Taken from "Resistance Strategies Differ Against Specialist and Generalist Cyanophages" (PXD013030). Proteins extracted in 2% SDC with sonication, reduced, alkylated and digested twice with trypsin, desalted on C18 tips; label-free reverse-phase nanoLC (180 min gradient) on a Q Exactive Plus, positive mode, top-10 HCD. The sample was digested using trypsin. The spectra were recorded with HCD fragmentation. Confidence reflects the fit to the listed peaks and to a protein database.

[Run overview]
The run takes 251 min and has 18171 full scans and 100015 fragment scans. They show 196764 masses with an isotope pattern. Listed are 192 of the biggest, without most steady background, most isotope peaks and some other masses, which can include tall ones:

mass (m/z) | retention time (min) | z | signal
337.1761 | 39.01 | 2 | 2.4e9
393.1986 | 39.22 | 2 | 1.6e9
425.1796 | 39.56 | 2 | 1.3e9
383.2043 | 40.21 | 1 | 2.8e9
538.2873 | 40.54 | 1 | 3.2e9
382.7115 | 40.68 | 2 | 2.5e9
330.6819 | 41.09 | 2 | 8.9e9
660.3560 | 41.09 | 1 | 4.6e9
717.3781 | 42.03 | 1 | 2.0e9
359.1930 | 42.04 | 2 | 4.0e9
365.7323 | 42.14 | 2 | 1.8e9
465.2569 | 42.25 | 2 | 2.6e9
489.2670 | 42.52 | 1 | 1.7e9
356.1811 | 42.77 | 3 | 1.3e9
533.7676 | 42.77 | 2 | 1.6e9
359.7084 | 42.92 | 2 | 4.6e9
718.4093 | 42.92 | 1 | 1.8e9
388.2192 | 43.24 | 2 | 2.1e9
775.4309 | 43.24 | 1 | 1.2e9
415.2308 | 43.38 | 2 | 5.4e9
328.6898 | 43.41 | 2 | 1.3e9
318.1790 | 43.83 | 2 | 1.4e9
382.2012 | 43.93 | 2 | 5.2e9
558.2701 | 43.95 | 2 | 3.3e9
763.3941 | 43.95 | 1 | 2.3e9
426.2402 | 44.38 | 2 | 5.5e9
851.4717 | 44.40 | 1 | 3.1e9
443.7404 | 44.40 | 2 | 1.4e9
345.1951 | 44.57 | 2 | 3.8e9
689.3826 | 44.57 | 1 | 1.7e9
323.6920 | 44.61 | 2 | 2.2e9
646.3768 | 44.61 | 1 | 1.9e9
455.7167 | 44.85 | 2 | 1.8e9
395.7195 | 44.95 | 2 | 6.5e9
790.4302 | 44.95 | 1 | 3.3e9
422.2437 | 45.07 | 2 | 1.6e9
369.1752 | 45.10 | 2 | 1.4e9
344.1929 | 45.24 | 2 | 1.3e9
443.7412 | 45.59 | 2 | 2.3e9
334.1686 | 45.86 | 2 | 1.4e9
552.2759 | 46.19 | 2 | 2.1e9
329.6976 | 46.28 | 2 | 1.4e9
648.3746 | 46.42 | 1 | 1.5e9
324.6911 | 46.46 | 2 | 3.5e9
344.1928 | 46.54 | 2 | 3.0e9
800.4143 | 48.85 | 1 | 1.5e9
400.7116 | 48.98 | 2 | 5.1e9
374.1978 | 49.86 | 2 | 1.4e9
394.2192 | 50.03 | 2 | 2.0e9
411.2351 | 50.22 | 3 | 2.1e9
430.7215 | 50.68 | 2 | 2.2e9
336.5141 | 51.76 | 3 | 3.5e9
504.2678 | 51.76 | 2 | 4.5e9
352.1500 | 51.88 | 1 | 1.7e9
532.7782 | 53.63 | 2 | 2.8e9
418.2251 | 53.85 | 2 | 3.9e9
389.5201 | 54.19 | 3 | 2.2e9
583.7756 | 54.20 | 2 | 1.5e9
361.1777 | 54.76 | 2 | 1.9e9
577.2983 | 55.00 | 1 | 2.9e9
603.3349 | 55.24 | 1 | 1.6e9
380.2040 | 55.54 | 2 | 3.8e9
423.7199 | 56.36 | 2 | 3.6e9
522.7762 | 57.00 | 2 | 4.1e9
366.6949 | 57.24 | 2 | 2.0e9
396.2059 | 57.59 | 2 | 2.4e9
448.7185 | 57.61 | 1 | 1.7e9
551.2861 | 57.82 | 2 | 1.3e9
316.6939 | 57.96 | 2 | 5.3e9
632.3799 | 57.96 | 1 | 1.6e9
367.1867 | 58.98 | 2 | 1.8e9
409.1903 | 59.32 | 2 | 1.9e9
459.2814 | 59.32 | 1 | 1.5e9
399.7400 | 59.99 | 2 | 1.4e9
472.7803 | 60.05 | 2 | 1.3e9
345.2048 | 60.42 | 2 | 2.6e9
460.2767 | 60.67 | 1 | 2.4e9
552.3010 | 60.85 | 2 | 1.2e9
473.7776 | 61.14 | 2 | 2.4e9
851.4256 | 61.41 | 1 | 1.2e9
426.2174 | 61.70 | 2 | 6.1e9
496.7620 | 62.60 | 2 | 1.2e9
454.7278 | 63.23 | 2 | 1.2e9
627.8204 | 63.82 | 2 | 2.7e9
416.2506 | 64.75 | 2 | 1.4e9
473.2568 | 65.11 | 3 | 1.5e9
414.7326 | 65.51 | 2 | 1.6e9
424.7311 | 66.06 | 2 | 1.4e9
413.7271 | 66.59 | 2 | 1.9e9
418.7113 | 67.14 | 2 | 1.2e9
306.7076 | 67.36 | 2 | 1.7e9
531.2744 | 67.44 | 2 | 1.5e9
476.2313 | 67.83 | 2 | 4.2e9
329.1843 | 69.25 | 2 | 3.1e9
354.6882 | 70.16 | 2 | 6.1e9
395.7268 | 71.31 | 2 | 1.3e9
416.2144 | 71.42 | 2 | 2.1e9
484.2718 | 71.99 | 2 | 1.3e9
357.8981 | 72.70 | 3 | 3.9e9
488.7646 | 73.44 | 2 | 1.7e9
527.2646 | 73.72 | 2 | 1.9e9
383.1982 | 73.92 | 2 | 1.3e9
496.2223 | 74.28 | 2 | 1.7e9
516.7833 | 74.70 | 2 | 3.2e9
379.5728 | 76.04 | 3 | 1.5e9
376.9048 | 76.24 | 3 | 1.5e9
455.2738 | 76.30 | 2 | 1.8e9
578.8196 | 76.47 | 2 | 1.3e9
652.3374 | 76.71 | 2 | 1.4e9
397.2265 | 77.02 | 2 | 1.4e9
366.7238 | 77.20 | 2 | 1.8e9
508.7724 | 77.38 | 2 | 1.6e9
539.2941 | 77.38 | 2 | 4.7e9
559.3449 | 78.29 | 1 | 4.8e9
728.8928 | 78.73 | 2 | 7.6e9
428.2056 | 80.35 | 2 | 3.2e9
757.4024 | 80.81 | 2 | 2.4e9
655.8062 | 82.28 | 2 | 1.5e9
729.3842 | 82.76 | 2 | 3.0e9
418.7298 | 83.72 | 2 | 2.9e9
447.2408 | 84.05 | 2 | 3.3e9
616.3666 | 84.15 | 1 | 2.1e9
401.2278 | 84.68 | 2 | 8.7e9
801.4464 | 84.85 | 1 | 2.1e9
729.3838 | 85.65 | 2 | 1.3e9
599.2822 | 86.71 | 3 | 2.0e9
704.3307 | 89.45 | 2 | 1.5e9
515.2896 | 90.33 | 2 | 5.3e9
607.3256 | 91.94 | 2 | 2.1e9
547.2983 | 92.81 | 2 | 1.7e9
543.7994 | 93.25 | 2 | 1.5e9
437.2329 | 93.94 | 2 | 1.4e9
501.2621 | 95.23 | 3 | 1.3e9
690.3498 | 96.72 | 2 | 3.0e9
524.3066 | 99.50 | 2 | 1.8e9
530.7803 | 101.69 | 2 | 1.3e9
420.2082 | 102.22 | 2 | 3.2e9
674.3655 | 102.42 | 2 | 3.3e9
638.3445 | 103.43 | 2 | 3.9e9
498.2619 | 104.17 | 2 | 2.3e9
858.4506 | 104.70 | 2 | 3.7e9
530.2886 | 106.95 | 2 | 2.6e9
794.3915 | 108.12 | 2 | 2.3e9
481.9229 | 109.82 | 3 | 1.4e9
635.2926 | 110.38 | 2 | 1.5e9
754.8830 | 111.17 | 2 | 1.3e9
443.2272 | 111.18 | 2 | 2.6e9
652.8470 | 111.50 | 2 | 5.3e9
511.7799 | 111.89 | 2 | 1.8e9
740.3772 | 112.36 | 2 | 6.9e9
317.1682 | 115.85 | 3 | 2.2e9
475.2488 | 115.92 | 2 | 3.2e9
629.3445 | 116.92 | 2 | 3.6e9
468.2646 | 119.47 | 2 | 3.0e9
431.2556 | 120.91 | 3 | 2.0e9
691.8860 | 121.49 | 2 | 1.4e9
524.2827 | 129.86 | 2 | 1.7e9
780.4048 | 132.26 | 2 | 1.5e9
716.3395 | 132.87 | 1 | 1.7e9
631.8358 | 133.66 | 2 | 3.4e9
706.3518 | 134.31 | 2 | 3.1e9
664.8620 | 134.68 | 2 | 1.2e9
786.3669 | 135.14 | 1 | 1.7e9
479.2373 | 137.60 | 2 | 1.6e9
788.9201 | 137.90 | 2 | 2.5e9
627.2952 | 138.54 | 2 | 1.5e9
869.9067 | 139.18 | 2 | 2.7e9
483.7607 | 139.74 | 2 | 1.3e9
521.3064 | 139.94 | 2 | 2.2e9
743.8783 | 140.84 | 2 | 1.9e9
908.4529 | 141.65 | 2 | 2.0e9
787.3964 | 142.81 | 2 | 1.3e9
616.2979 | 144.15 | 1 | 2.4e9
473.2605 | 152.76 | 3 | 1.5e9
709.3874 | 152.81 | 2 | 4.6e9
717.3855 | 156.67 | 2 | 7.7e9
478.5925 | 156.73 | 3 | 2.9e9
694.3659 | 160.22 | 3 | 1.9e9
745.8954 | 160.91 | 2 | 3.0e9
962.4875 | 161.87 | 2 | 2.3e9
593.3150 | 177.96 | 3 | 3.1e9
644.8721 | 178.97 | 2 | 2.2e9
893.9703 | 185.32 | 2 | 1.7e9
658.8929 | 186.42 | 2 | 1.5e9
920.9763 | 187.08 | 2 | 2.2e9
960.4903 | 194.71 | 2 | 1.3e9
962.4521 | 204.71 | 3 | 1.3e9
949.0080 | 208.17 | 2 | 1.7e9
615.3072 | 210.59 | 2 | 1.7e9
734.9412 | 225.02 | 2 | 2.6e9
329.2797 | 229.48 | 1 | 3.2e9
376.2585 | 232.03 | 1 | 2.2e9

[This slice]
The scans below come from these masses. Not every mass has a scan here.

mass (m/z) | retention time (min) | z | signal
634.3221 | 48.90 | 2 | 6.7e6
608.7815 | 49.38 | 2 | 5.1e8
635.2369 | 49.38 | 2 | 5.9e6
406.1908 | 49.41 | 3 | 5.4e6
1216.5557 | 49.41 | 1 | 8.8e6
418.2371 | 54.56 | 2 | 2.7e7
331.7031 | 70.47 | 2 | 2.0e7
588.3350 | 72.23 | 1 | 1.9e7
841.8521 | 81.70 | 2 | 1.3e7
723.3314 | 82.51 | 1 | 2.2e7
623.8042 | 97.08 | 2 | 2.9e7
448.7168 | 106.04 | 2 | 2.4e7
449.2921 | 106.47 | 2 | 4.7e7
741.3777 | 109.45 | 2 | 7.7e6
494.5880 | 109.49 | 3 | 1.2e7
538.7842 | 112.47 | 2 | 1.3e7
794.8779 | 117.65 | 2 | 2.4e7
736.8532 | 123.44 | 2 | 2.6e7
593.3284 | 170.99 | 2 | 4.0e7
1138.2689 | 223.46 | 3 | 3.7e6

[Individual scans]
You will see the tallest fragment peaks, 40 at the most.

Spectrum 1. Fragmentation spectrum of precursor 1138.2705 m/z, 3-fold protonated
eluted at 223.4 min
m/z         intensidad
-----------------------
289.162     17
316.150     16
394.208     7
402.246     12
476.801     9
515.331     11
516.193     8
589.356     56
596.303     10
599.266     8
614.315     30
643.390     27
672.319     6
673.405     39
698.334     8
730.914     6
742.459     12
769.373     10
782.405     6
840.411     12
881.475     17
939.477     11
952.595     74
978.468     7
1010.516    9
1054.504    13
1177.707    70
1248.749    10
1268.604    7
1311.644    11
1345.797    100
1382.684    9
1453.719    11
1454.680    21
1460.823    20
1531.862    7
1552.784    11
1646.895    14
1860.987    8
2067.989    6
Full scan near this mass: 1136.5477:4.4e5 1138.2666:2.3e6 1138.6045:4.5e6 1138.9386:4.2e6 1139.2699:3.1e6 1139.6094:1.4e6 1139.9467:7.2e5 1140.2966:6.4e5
Peak labels: y2 (289.162), b3 (316.150), int PAPQ (394.208), y3 (402.246), y8^2 (476.801), y4 (515.331), y10^2 (589.356), b6-H2O (596.303), int PAVESD (599.266), b6 (614.315), y5 (643.390), y12^2 (673.405), y13^2 (730.914), y6 (742.459), b8 (782.405), b9 (881.475), y8 (952.595), b10 (1010.516), y10 (1177.707), y11 (1248.749), b13 (1311.644), y12 (1345.797), b14 (1382.684), b15 (1453.719), y13 (1460.823), y14 (1531.862), b16 (1552.784), y15 (1646.895), y17 (1860.987), b21 (2067.989)
Candidate: SLDLGQPAVESDVAAVDVDADPAPQPLVQLLNR
Estimated confidence: highly likely, 90%
Competing matches: none in contention

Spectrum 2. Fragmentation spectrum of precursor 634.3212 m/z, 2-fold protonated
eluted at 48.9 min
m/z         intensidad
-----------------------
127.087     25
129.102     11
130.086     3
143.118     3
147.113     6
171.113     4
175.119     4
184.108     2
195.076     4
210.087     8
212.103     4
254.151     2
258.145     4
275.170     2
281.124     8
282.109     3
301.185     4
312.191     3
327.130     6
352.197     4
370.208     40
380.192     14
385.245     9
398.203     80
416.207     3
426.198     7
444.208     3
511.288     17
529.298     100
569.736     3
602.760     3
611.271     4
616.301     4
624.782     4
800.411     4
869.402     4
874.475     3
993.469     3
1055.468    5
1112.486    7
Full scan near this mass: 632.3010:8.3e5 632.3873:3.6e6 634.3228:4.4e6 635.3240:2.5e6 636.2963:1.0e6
Peak labels: no ion series assigned
Candidate: no reliable match

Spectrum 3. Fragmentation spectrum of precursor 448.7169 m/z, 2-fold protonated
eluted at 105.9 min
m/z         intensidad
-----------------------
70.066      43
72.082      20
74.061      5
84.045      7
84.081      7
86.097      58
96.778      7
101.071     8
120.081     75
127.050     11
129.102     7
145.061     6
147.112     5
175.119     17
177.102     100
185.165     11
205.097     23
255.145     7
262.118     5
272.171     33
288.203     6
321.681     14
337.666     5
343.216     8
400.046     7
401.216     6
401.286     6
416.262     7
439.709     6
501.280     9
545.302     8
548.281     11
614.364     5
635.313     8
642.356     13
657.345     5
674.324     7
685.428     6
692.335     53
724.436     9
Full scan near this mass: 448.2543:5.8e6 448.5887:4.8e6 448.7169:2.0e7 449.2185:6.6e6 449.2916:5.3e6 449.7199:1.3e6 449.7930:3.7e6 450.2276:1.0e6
Peak labels: Imm-P (70.066), Imm-E-H2O (84.045), Imm-F (120.081), int GS-H2O (127.050), int GS (145.061), y1 (175.119), a2 (177.102), b2 (205.097), y2-NH3 (255.145), b3 (262.118), y2 (272.171), y6-H2O^2 (337.666), y3 (401.216), precursor-H2O^2 (439.709), y4 (548.281), y5 (635.313), y6-H2O (674.324), y6 (692.335)
Candidate: GFGSFEPR
Estimated confidence: almost certain, 99%
Competing matches: none in contention

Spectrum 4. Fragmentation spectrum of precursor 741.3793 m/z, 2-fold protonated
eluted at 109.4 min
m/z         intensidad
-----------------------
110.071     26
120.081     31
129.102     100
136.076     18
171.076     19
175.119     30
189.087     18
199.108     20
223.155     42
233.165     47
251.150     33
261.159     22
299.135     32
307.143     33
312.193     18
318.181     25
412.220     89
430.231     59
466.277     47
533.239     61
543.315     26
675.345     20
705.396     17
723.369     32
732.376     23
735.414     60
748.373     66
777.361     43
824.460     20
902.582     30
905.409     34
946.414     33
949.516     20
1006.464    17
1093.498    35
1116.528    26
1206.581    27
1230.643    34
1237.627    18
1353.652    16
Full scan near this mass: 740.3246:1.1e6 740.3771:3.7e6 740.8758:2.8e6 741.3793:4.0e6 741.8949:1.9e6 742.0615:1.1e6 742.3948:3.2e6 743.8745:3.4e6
Peak labels: Imm-F (120.081), y1-H2O (129.102), y2 (307.143), y4 (533.239), b7 (705.396), precursor-H2O^2 (732.376), y6 (777.361), y8 (905.409), b9 (949.516), y9 (1006.464), y10 (1093.498), y11 (1206.581), y12 (1353.652)
Candidate: KFISTGAPFPEC(cam)K
Estimated confidence: almost certain, 99%
Competing matches: none in contention

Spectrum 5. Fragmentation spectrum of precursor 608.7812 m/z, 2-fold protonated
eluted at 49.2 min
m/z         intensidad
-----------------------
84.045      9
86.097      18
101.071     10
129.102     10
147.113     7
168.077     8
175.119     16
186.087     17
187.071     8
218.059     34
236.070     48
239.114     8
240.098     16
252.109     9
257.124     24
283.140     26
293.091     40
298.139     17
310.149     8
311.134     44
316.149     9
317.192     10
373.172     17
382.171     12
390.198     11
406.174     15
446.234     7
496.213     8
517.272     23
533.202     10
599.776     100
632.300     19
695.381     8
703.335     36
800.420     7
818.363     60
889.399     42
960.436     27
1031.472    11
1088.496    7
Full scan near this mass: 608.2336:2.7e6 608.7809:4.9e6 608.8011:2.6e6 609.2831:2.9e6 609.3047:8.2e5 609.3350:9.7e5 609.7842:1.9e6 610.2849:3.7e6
Peak labels: Imm-E-H2O (84.045), a1 (101.071), b2-H2O (168.077), y1 (175.119), b2 (186.087), int AD (187.071), b3-H2O (239.114), b3-NH3 (240.098), b3 (257.124), b4-H2O (310.149), b4-NH3 (311.134), y3 (317.192), b5-NH3 (382.171), y4 (446.234), b6-H2O (496.213), y5 (517.272), precursor-H2O^2 (599.776), y6 (632.300), y7 (703.335), y8 (818.363), y9 (889.399), y10 (960.436), y11 (1031.472), y12 (1088.496)
Candidate: QGAAADADAEAAR
Estimated confidence: almost certain, 99%
Competing matches: none in contention

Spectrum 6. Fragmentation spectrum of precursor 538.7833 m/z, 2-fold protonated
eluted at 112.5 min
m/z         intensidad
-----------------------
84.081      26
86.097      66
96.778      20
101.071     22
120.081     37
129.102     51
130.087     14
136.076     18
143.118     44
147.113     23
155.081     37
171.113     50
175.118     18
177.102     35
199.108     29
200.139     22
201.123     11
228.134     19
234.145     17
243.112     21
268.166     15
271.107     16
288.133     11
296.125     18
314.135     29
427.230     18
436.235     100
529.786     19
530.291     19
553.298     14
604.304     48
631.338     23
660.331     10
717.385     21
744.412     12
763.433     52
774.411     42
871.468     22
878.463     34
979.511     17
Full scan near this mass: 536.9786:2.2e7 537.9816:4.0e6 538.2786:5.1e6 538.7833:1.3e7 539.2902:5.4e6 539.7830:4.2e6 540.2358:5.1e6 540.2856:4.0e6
Peak labels: Imm-K-NH3 (84.081), Imm-L/I (86.097), y1-H2O (129.102), y1-NH3 (130.087), Imm-Y (136.076), y1 (147.113), a2 (171.113), b2 (199.108), y2 (234.145), int PLG (268.166), b3-H2O (296.125), b3 (314.135), y5 (553.298), y7 (763.433), y8 (878.463), y9 (979.511)
Candidate: PTDPLGYVSK
Estimated confidence: almost certain, 99%
Competing matches: none in contention

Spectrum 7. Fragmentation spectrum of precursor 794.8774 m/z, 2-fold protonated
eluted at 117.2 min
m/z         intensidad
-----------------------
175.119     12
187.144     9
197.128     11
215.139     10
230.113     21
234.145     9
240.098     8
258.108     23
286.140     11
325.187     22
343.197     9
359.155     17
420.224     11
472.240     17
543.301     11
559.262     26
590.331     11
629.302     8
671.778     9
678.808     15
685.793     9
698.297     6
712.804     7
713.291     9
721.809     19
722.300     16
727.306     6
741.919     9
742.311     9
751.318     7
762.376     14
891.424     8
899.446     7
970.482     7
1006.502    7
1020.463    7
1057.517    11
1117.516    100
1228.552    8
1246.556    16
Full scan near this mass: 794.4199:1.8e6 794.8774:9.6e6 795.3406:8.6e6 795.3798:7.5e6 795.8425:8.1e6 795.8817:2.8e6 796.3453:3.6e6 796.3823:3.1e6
Peak labels: a2 (187.144), b2-H2O (197.128), b2 (215.139), int TQ (230.113), y2 (234.145), int QE-H2O (240.098), int QE (258.108), int DGL (286.140), b3-H2O (325.187), b3 (343.197), int TQE (359.155), y3 (420.224), b4 (472.240), y10^2 (559.262), y5 (590.331), y12-H2O^2 (678.808), y7 (762.376), y8 (891.424), y9 (1020.463), y10 (1117.516), y11-H2O (1228.552), y11 (1246.556)
Candidate: ITQEPEEGDGLWSK
Estimated confidence: almost certain, 99%
Competing matches: none in contention

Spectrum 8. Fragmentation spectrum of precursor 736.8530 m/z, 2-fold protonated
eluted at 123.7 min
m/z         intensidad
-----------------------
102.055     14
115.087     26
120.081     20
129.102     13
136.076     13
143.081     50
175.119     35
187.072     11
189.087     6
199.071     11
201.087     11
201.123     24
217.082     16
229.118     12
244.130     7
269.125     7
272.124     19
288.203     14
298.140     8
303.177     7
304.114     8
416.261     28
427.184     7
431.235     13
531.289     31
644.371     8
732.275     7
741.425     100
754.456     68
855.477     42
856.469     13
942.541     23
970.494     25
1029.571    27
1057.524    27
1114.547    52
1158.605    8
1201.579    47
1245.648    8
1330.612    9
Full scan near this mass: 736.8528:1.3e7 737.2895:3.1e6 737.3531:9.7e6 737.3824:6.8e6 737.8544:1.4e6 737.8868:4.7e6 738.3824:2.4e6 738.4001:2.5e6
Peak labels: Imm-E (102.055), a2 (115.087), b2 (143.081), y1 (175.119), int ES-CO (189.087), int ES-H2O (199.071), int AE (201.087), int ES (217.082), a3 (244.130), b3 (272.124), y2 (288.203), y3 (416.261), y4 (531.289), y5 (644.371), b8 (732.275), y6 (741.425), y8 (970.494), y9 (1057.524), y10 (1114.547), y11 (1201.579), y12 (1330.612)
Candidate: AAESGSDNPLDQLR
Estimated confidence: almost certain, 99%
Competing matches: none in contention
Probably co-isolated: DLSESSTPLLQQR (2+), giving b2 (229.118), y2 (303.177), y3 (431.235), y6 (754.456), y8 (942.541), y9 (1029.571), y10 (1158.605), y11 (1245.648)

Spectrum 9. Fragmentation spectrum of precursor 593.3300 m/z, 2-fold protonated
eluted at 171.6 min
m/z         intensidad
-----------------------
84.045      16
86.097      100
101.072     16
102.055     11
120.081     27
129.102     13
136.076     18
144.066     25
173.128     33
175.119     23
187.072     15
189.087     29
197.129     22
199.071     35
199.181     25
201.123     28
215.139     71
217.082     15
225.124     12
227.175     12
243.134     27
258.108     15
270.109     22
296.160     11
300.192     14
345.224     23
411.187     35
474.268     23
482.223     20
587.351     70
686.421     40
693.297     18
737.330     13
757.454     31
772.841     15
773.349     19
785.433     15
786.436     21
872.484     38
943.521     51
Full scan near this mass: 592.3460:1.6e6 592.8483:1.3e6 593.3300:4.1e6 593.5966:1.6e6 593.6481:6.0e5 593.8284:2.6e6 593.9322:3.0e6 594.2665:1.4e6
Peak labels: Imm-E-H2O (84.045), Imm-L/I (86.097), a1 (102.055), y1 (175.119), int AD (187.072), a2 (215.139), b2-H2O (225.124), b2 (243.134), int ADA (258.108), b3-H2O (296.160), y3 (345.224), b4-H2O (411.187), y4 (474.268), b5-H2O (482.223), y5 (587.351), y6 (686.421), y7 (757.454), y8 (872.484), y9 (943.521)
Candidate: ELADAVLEGLR
Estimated confidence: almost certain, 99%
Competing matches: none in contention

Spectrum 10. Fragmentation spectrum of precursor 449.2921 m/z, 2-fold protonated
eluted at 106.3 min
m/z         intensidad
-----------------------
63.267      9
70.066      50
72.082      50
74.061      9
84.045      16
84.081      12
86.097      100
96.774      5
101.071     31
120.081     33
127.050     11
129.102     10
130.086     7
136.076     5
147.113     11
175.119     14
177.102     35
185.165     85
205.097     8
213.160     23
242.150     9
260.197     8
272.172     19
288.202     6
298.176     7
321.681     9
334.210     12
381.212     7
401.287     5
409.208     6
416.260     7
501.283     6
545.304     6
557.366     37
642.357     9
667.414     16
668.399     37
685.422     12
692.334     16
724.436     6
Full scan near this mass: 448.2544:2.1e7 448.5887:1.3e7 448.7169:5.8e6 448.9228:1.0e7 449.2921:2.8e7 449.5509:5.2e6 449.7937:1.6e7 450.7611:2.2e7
Peak labels: Imm-P (70.066), Imm-V (72.082), Imm-Q-NH3 (84.045), Imm-K-NH3 (84.081), Imm-L/I (86.097), Imm-Q (101.071), y1-H2O (129.102), y1-NH3 (130.086), y1 (147.113), a2 (185.165), b2 (213.160), int IQ (242.150), y2 (260.197), int PSL (298.176), y6-H2O^2 (334.210), y5 (557.366), y6-H2O (667.414), y6-NH3 (668.399), y6 (685.422)
Candidate: VIQPSLLK
Estimated confidence: almost certain, 98%
Competing matches: none in contention
Probably co-isolated: KPQFLSPEQIR (3+), giving y1 (175.119), y2 (288.202), y3 (416.260), b4 (501.283), y4 (545.304), y5 (642.357)

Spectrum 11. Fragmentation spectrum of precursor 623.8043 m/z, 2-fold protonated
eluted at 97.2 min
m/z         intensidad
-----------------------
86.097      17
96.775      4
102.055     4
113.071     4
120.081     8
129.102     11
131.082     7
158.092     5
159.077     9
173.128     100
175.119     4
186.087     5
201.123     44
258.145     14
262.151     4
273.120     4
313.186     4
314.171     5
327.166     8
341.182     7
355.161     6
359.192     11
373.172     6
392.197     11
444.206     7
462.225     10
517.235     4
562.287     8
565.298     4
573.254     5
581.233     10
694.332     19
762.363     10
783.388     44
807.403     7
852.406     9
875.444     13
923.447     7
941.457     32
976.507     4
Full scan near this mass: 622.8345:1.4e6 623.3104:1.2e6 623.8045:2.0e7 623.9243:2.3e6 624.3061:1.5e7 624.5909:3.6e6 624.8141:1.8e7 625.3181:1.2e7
Peak labels: Imm-L/I (86.097), y1-NH3 (158.092), a2 (159.077), y1 (175.119), y2 (262.151), y5-CH4SO (517.235), y5 (581.233), y7 (807.403)
Candidate: ADGPVLIGM(ox)DSR
Estimated confidence: highly likely, 90%
Competing matches: none in contention

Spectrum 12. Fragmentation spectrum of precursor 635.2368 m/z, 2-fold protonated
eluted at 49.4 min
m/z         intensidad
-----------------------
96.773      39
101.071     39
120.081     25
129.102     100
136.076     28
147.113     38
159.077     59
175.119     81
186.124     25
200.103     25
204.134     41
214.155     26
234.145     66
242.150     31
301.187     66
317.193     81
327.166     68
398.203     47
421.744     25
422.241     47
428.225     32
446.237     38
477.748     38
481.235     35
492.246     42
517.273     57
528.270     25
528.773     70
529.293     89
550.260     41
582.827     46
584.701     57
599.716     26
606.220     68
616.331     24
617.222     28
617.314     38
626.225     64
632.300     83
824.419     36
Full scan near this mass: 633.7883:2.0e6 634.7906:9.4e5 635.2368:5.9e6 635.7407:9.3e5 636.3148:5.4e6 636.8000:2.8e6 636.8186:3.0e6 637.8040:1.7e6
Peak labels: a1 (101.071), y1 (175.119), int GAA (200.103), y3 (317.193), y4-H2O (428.225), y4 (446.237), y5 (517.273), y6 (632.300)
Candidate: QGAAADADAEAAR plus an iron(III) ion in place of three protons (+52.911 Da), site not determined
Estimated confidence: about even, 40%
Competing matches: none in contention

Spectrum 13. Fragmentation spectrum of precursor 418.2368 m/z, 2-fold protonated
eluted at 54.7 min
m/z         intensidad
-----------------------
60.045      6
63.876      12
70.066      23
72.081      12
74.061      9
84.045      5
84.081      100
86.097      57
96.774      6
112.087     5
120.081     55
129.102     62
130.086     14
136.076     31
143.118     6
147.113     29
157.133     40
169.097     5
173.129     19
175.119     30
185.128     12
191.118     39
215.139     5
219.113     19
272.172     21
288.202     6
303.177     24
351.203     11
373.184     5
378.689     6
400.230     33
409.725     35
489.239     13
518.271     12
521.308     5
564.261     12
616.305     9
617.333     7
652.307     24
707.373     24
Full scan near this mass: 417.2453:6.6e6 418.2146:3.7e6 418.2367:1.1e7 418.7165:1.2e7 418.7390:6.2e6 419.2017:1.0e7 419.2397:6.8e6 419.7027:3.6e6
Peak labels: Imm-E-H2O (84.045), Imm-K-NH3 (84.081), Imm-L/I (86.097), Imm-F (120.081), y1-H2O (129.102), y1-NH3 (130.086), y1 (147.113), b2-NH3 (169.097), y3 (351.203), precursor-NH3^2 (409.725), y5 (521.308), y7 (707.373)
Candidate: KGEGIGFK
Estimated confidence: almost certain, 99%
Competing matches: none in contention

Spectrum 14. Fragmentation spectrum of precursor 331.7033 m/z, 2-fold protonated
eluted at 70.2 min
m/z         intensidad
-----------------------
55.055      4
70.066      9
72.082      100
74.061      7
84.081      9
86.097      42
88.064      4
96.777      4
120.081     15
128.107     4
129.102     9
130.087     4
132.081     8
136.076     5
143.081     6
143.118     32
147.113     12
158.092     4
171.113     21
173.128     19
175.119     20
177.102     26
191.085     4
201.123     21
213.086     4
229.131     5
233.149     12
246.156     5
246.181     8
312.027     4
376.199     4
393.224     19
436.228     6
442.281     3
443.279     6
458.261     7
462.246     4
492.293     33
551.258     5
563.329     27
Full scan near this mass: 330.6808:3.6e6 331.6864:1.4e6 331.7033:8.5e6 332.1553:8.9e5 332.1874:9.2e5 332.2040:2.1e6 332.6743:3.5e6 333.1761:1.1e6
Peak labels: no ion series assigned
Candidate: unknown

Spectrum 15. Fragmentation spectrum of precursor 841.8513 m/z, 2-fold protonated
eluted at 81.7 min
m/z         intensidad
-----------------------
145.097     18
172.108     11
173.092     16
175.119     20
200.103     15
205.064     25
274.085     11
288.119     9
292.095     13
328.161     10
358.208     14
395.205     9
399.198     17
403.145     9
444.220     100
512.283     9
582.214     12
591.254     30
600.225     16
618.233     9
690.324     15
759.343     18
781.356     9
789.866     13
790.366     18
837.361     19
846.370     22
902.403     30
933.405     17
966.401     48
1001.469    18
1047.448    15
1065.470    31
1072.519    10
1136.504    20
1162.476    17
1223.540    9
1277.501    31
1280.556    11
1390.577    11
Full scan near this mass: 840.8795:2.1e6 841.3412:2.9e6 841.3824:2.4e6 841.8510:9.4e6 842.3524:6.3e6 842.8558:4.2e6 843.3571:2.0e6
Peak labels: y1 (175.119), b2 (205.064), b3-H2O (274.085), b3 (292.095), y3 (395.205), y7 (759.343), y8 (846.370), y9 (933.405), y10 (1047.448), y11 (1162.476), y12 (1277.501), y13 (1390.577)
Candidate: M(ox)GSIDDNSSGGSYGYR via the M+1 peak
Estimated confidence: highly likely, 90%
Competing matches: none in contention

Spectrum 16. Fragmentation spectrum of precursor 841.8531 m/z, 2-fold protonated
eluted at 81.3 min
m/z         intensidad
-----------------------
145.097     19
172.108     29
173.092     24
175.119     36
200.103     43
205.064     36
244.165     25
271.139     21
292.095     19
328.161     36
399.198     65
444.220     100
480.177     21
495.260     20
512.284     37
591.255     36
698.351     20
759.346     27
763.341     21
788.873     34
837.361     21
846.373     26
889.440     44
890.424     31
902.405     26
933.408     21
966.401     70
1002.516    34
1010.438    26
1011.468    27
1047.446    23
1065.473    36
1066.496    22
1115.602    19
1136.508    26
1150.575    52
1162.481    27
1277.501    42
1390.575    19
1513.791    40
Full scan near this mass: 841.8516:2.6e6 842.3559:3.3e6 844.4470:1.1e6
Peak labels: y1 (175.119), b2 (205.064), b3 (292.095), y7 (759.346), y8 (846.373), y9 (933.408), y10 (1047.446), y11 (1162.481), y12 (1277.501), y13 (1390.575)
Candidate: M(ox)GSIDDNSSGGSYGYR via the M+1 peak
Estimated confidence: highly likely, 90%
Competing matches: none in contention

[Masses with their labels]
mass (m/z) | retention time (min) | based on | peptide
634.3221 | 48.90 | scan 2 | unassigned
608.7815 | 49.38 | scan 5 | QGAAADADAEAAR
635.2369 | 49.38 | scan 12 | QGAAADADAEAAR and an iron(III) ion in place of three protons (+52.911 Da), position not fixed by the fragments (only a guess)
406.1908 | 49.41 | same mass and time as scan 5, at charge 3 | QGAAADADAEAAR
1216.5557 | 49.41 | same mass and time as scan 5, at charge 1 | QGAAADADAEAAR
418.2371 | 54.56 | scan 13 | KGEGIGFK
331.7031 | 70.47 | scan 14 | unassigned
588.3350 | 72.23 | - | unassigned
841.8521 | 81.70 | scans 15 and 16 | M(ox)GSIDDNSSGGSYGYR via the M+1 peak
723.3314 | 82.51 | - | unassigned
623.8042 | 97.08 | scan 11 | ADGPVLIGM(ox)DSR
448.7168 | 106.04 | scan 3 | GFGSFEPR
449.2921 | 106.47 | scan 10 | VIQPSLLK
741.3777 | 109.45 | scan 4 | KFISTGAPFPEC(cam)K
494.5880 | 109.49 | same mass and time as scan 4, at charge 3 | KFISTGAPFPEC(cam)K
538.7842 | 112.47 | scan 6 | PTDPLGYVSK
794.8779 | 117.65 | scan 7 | ITQEPEEGDGLWSK
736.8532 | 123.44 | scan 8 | AAESGSDNPLDQLR
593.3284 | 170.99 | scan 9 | ELADAVLEGLR
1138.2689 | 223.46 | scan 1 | SLDLGQPAVESDVAAVDVDADPAPQPLVQLLNR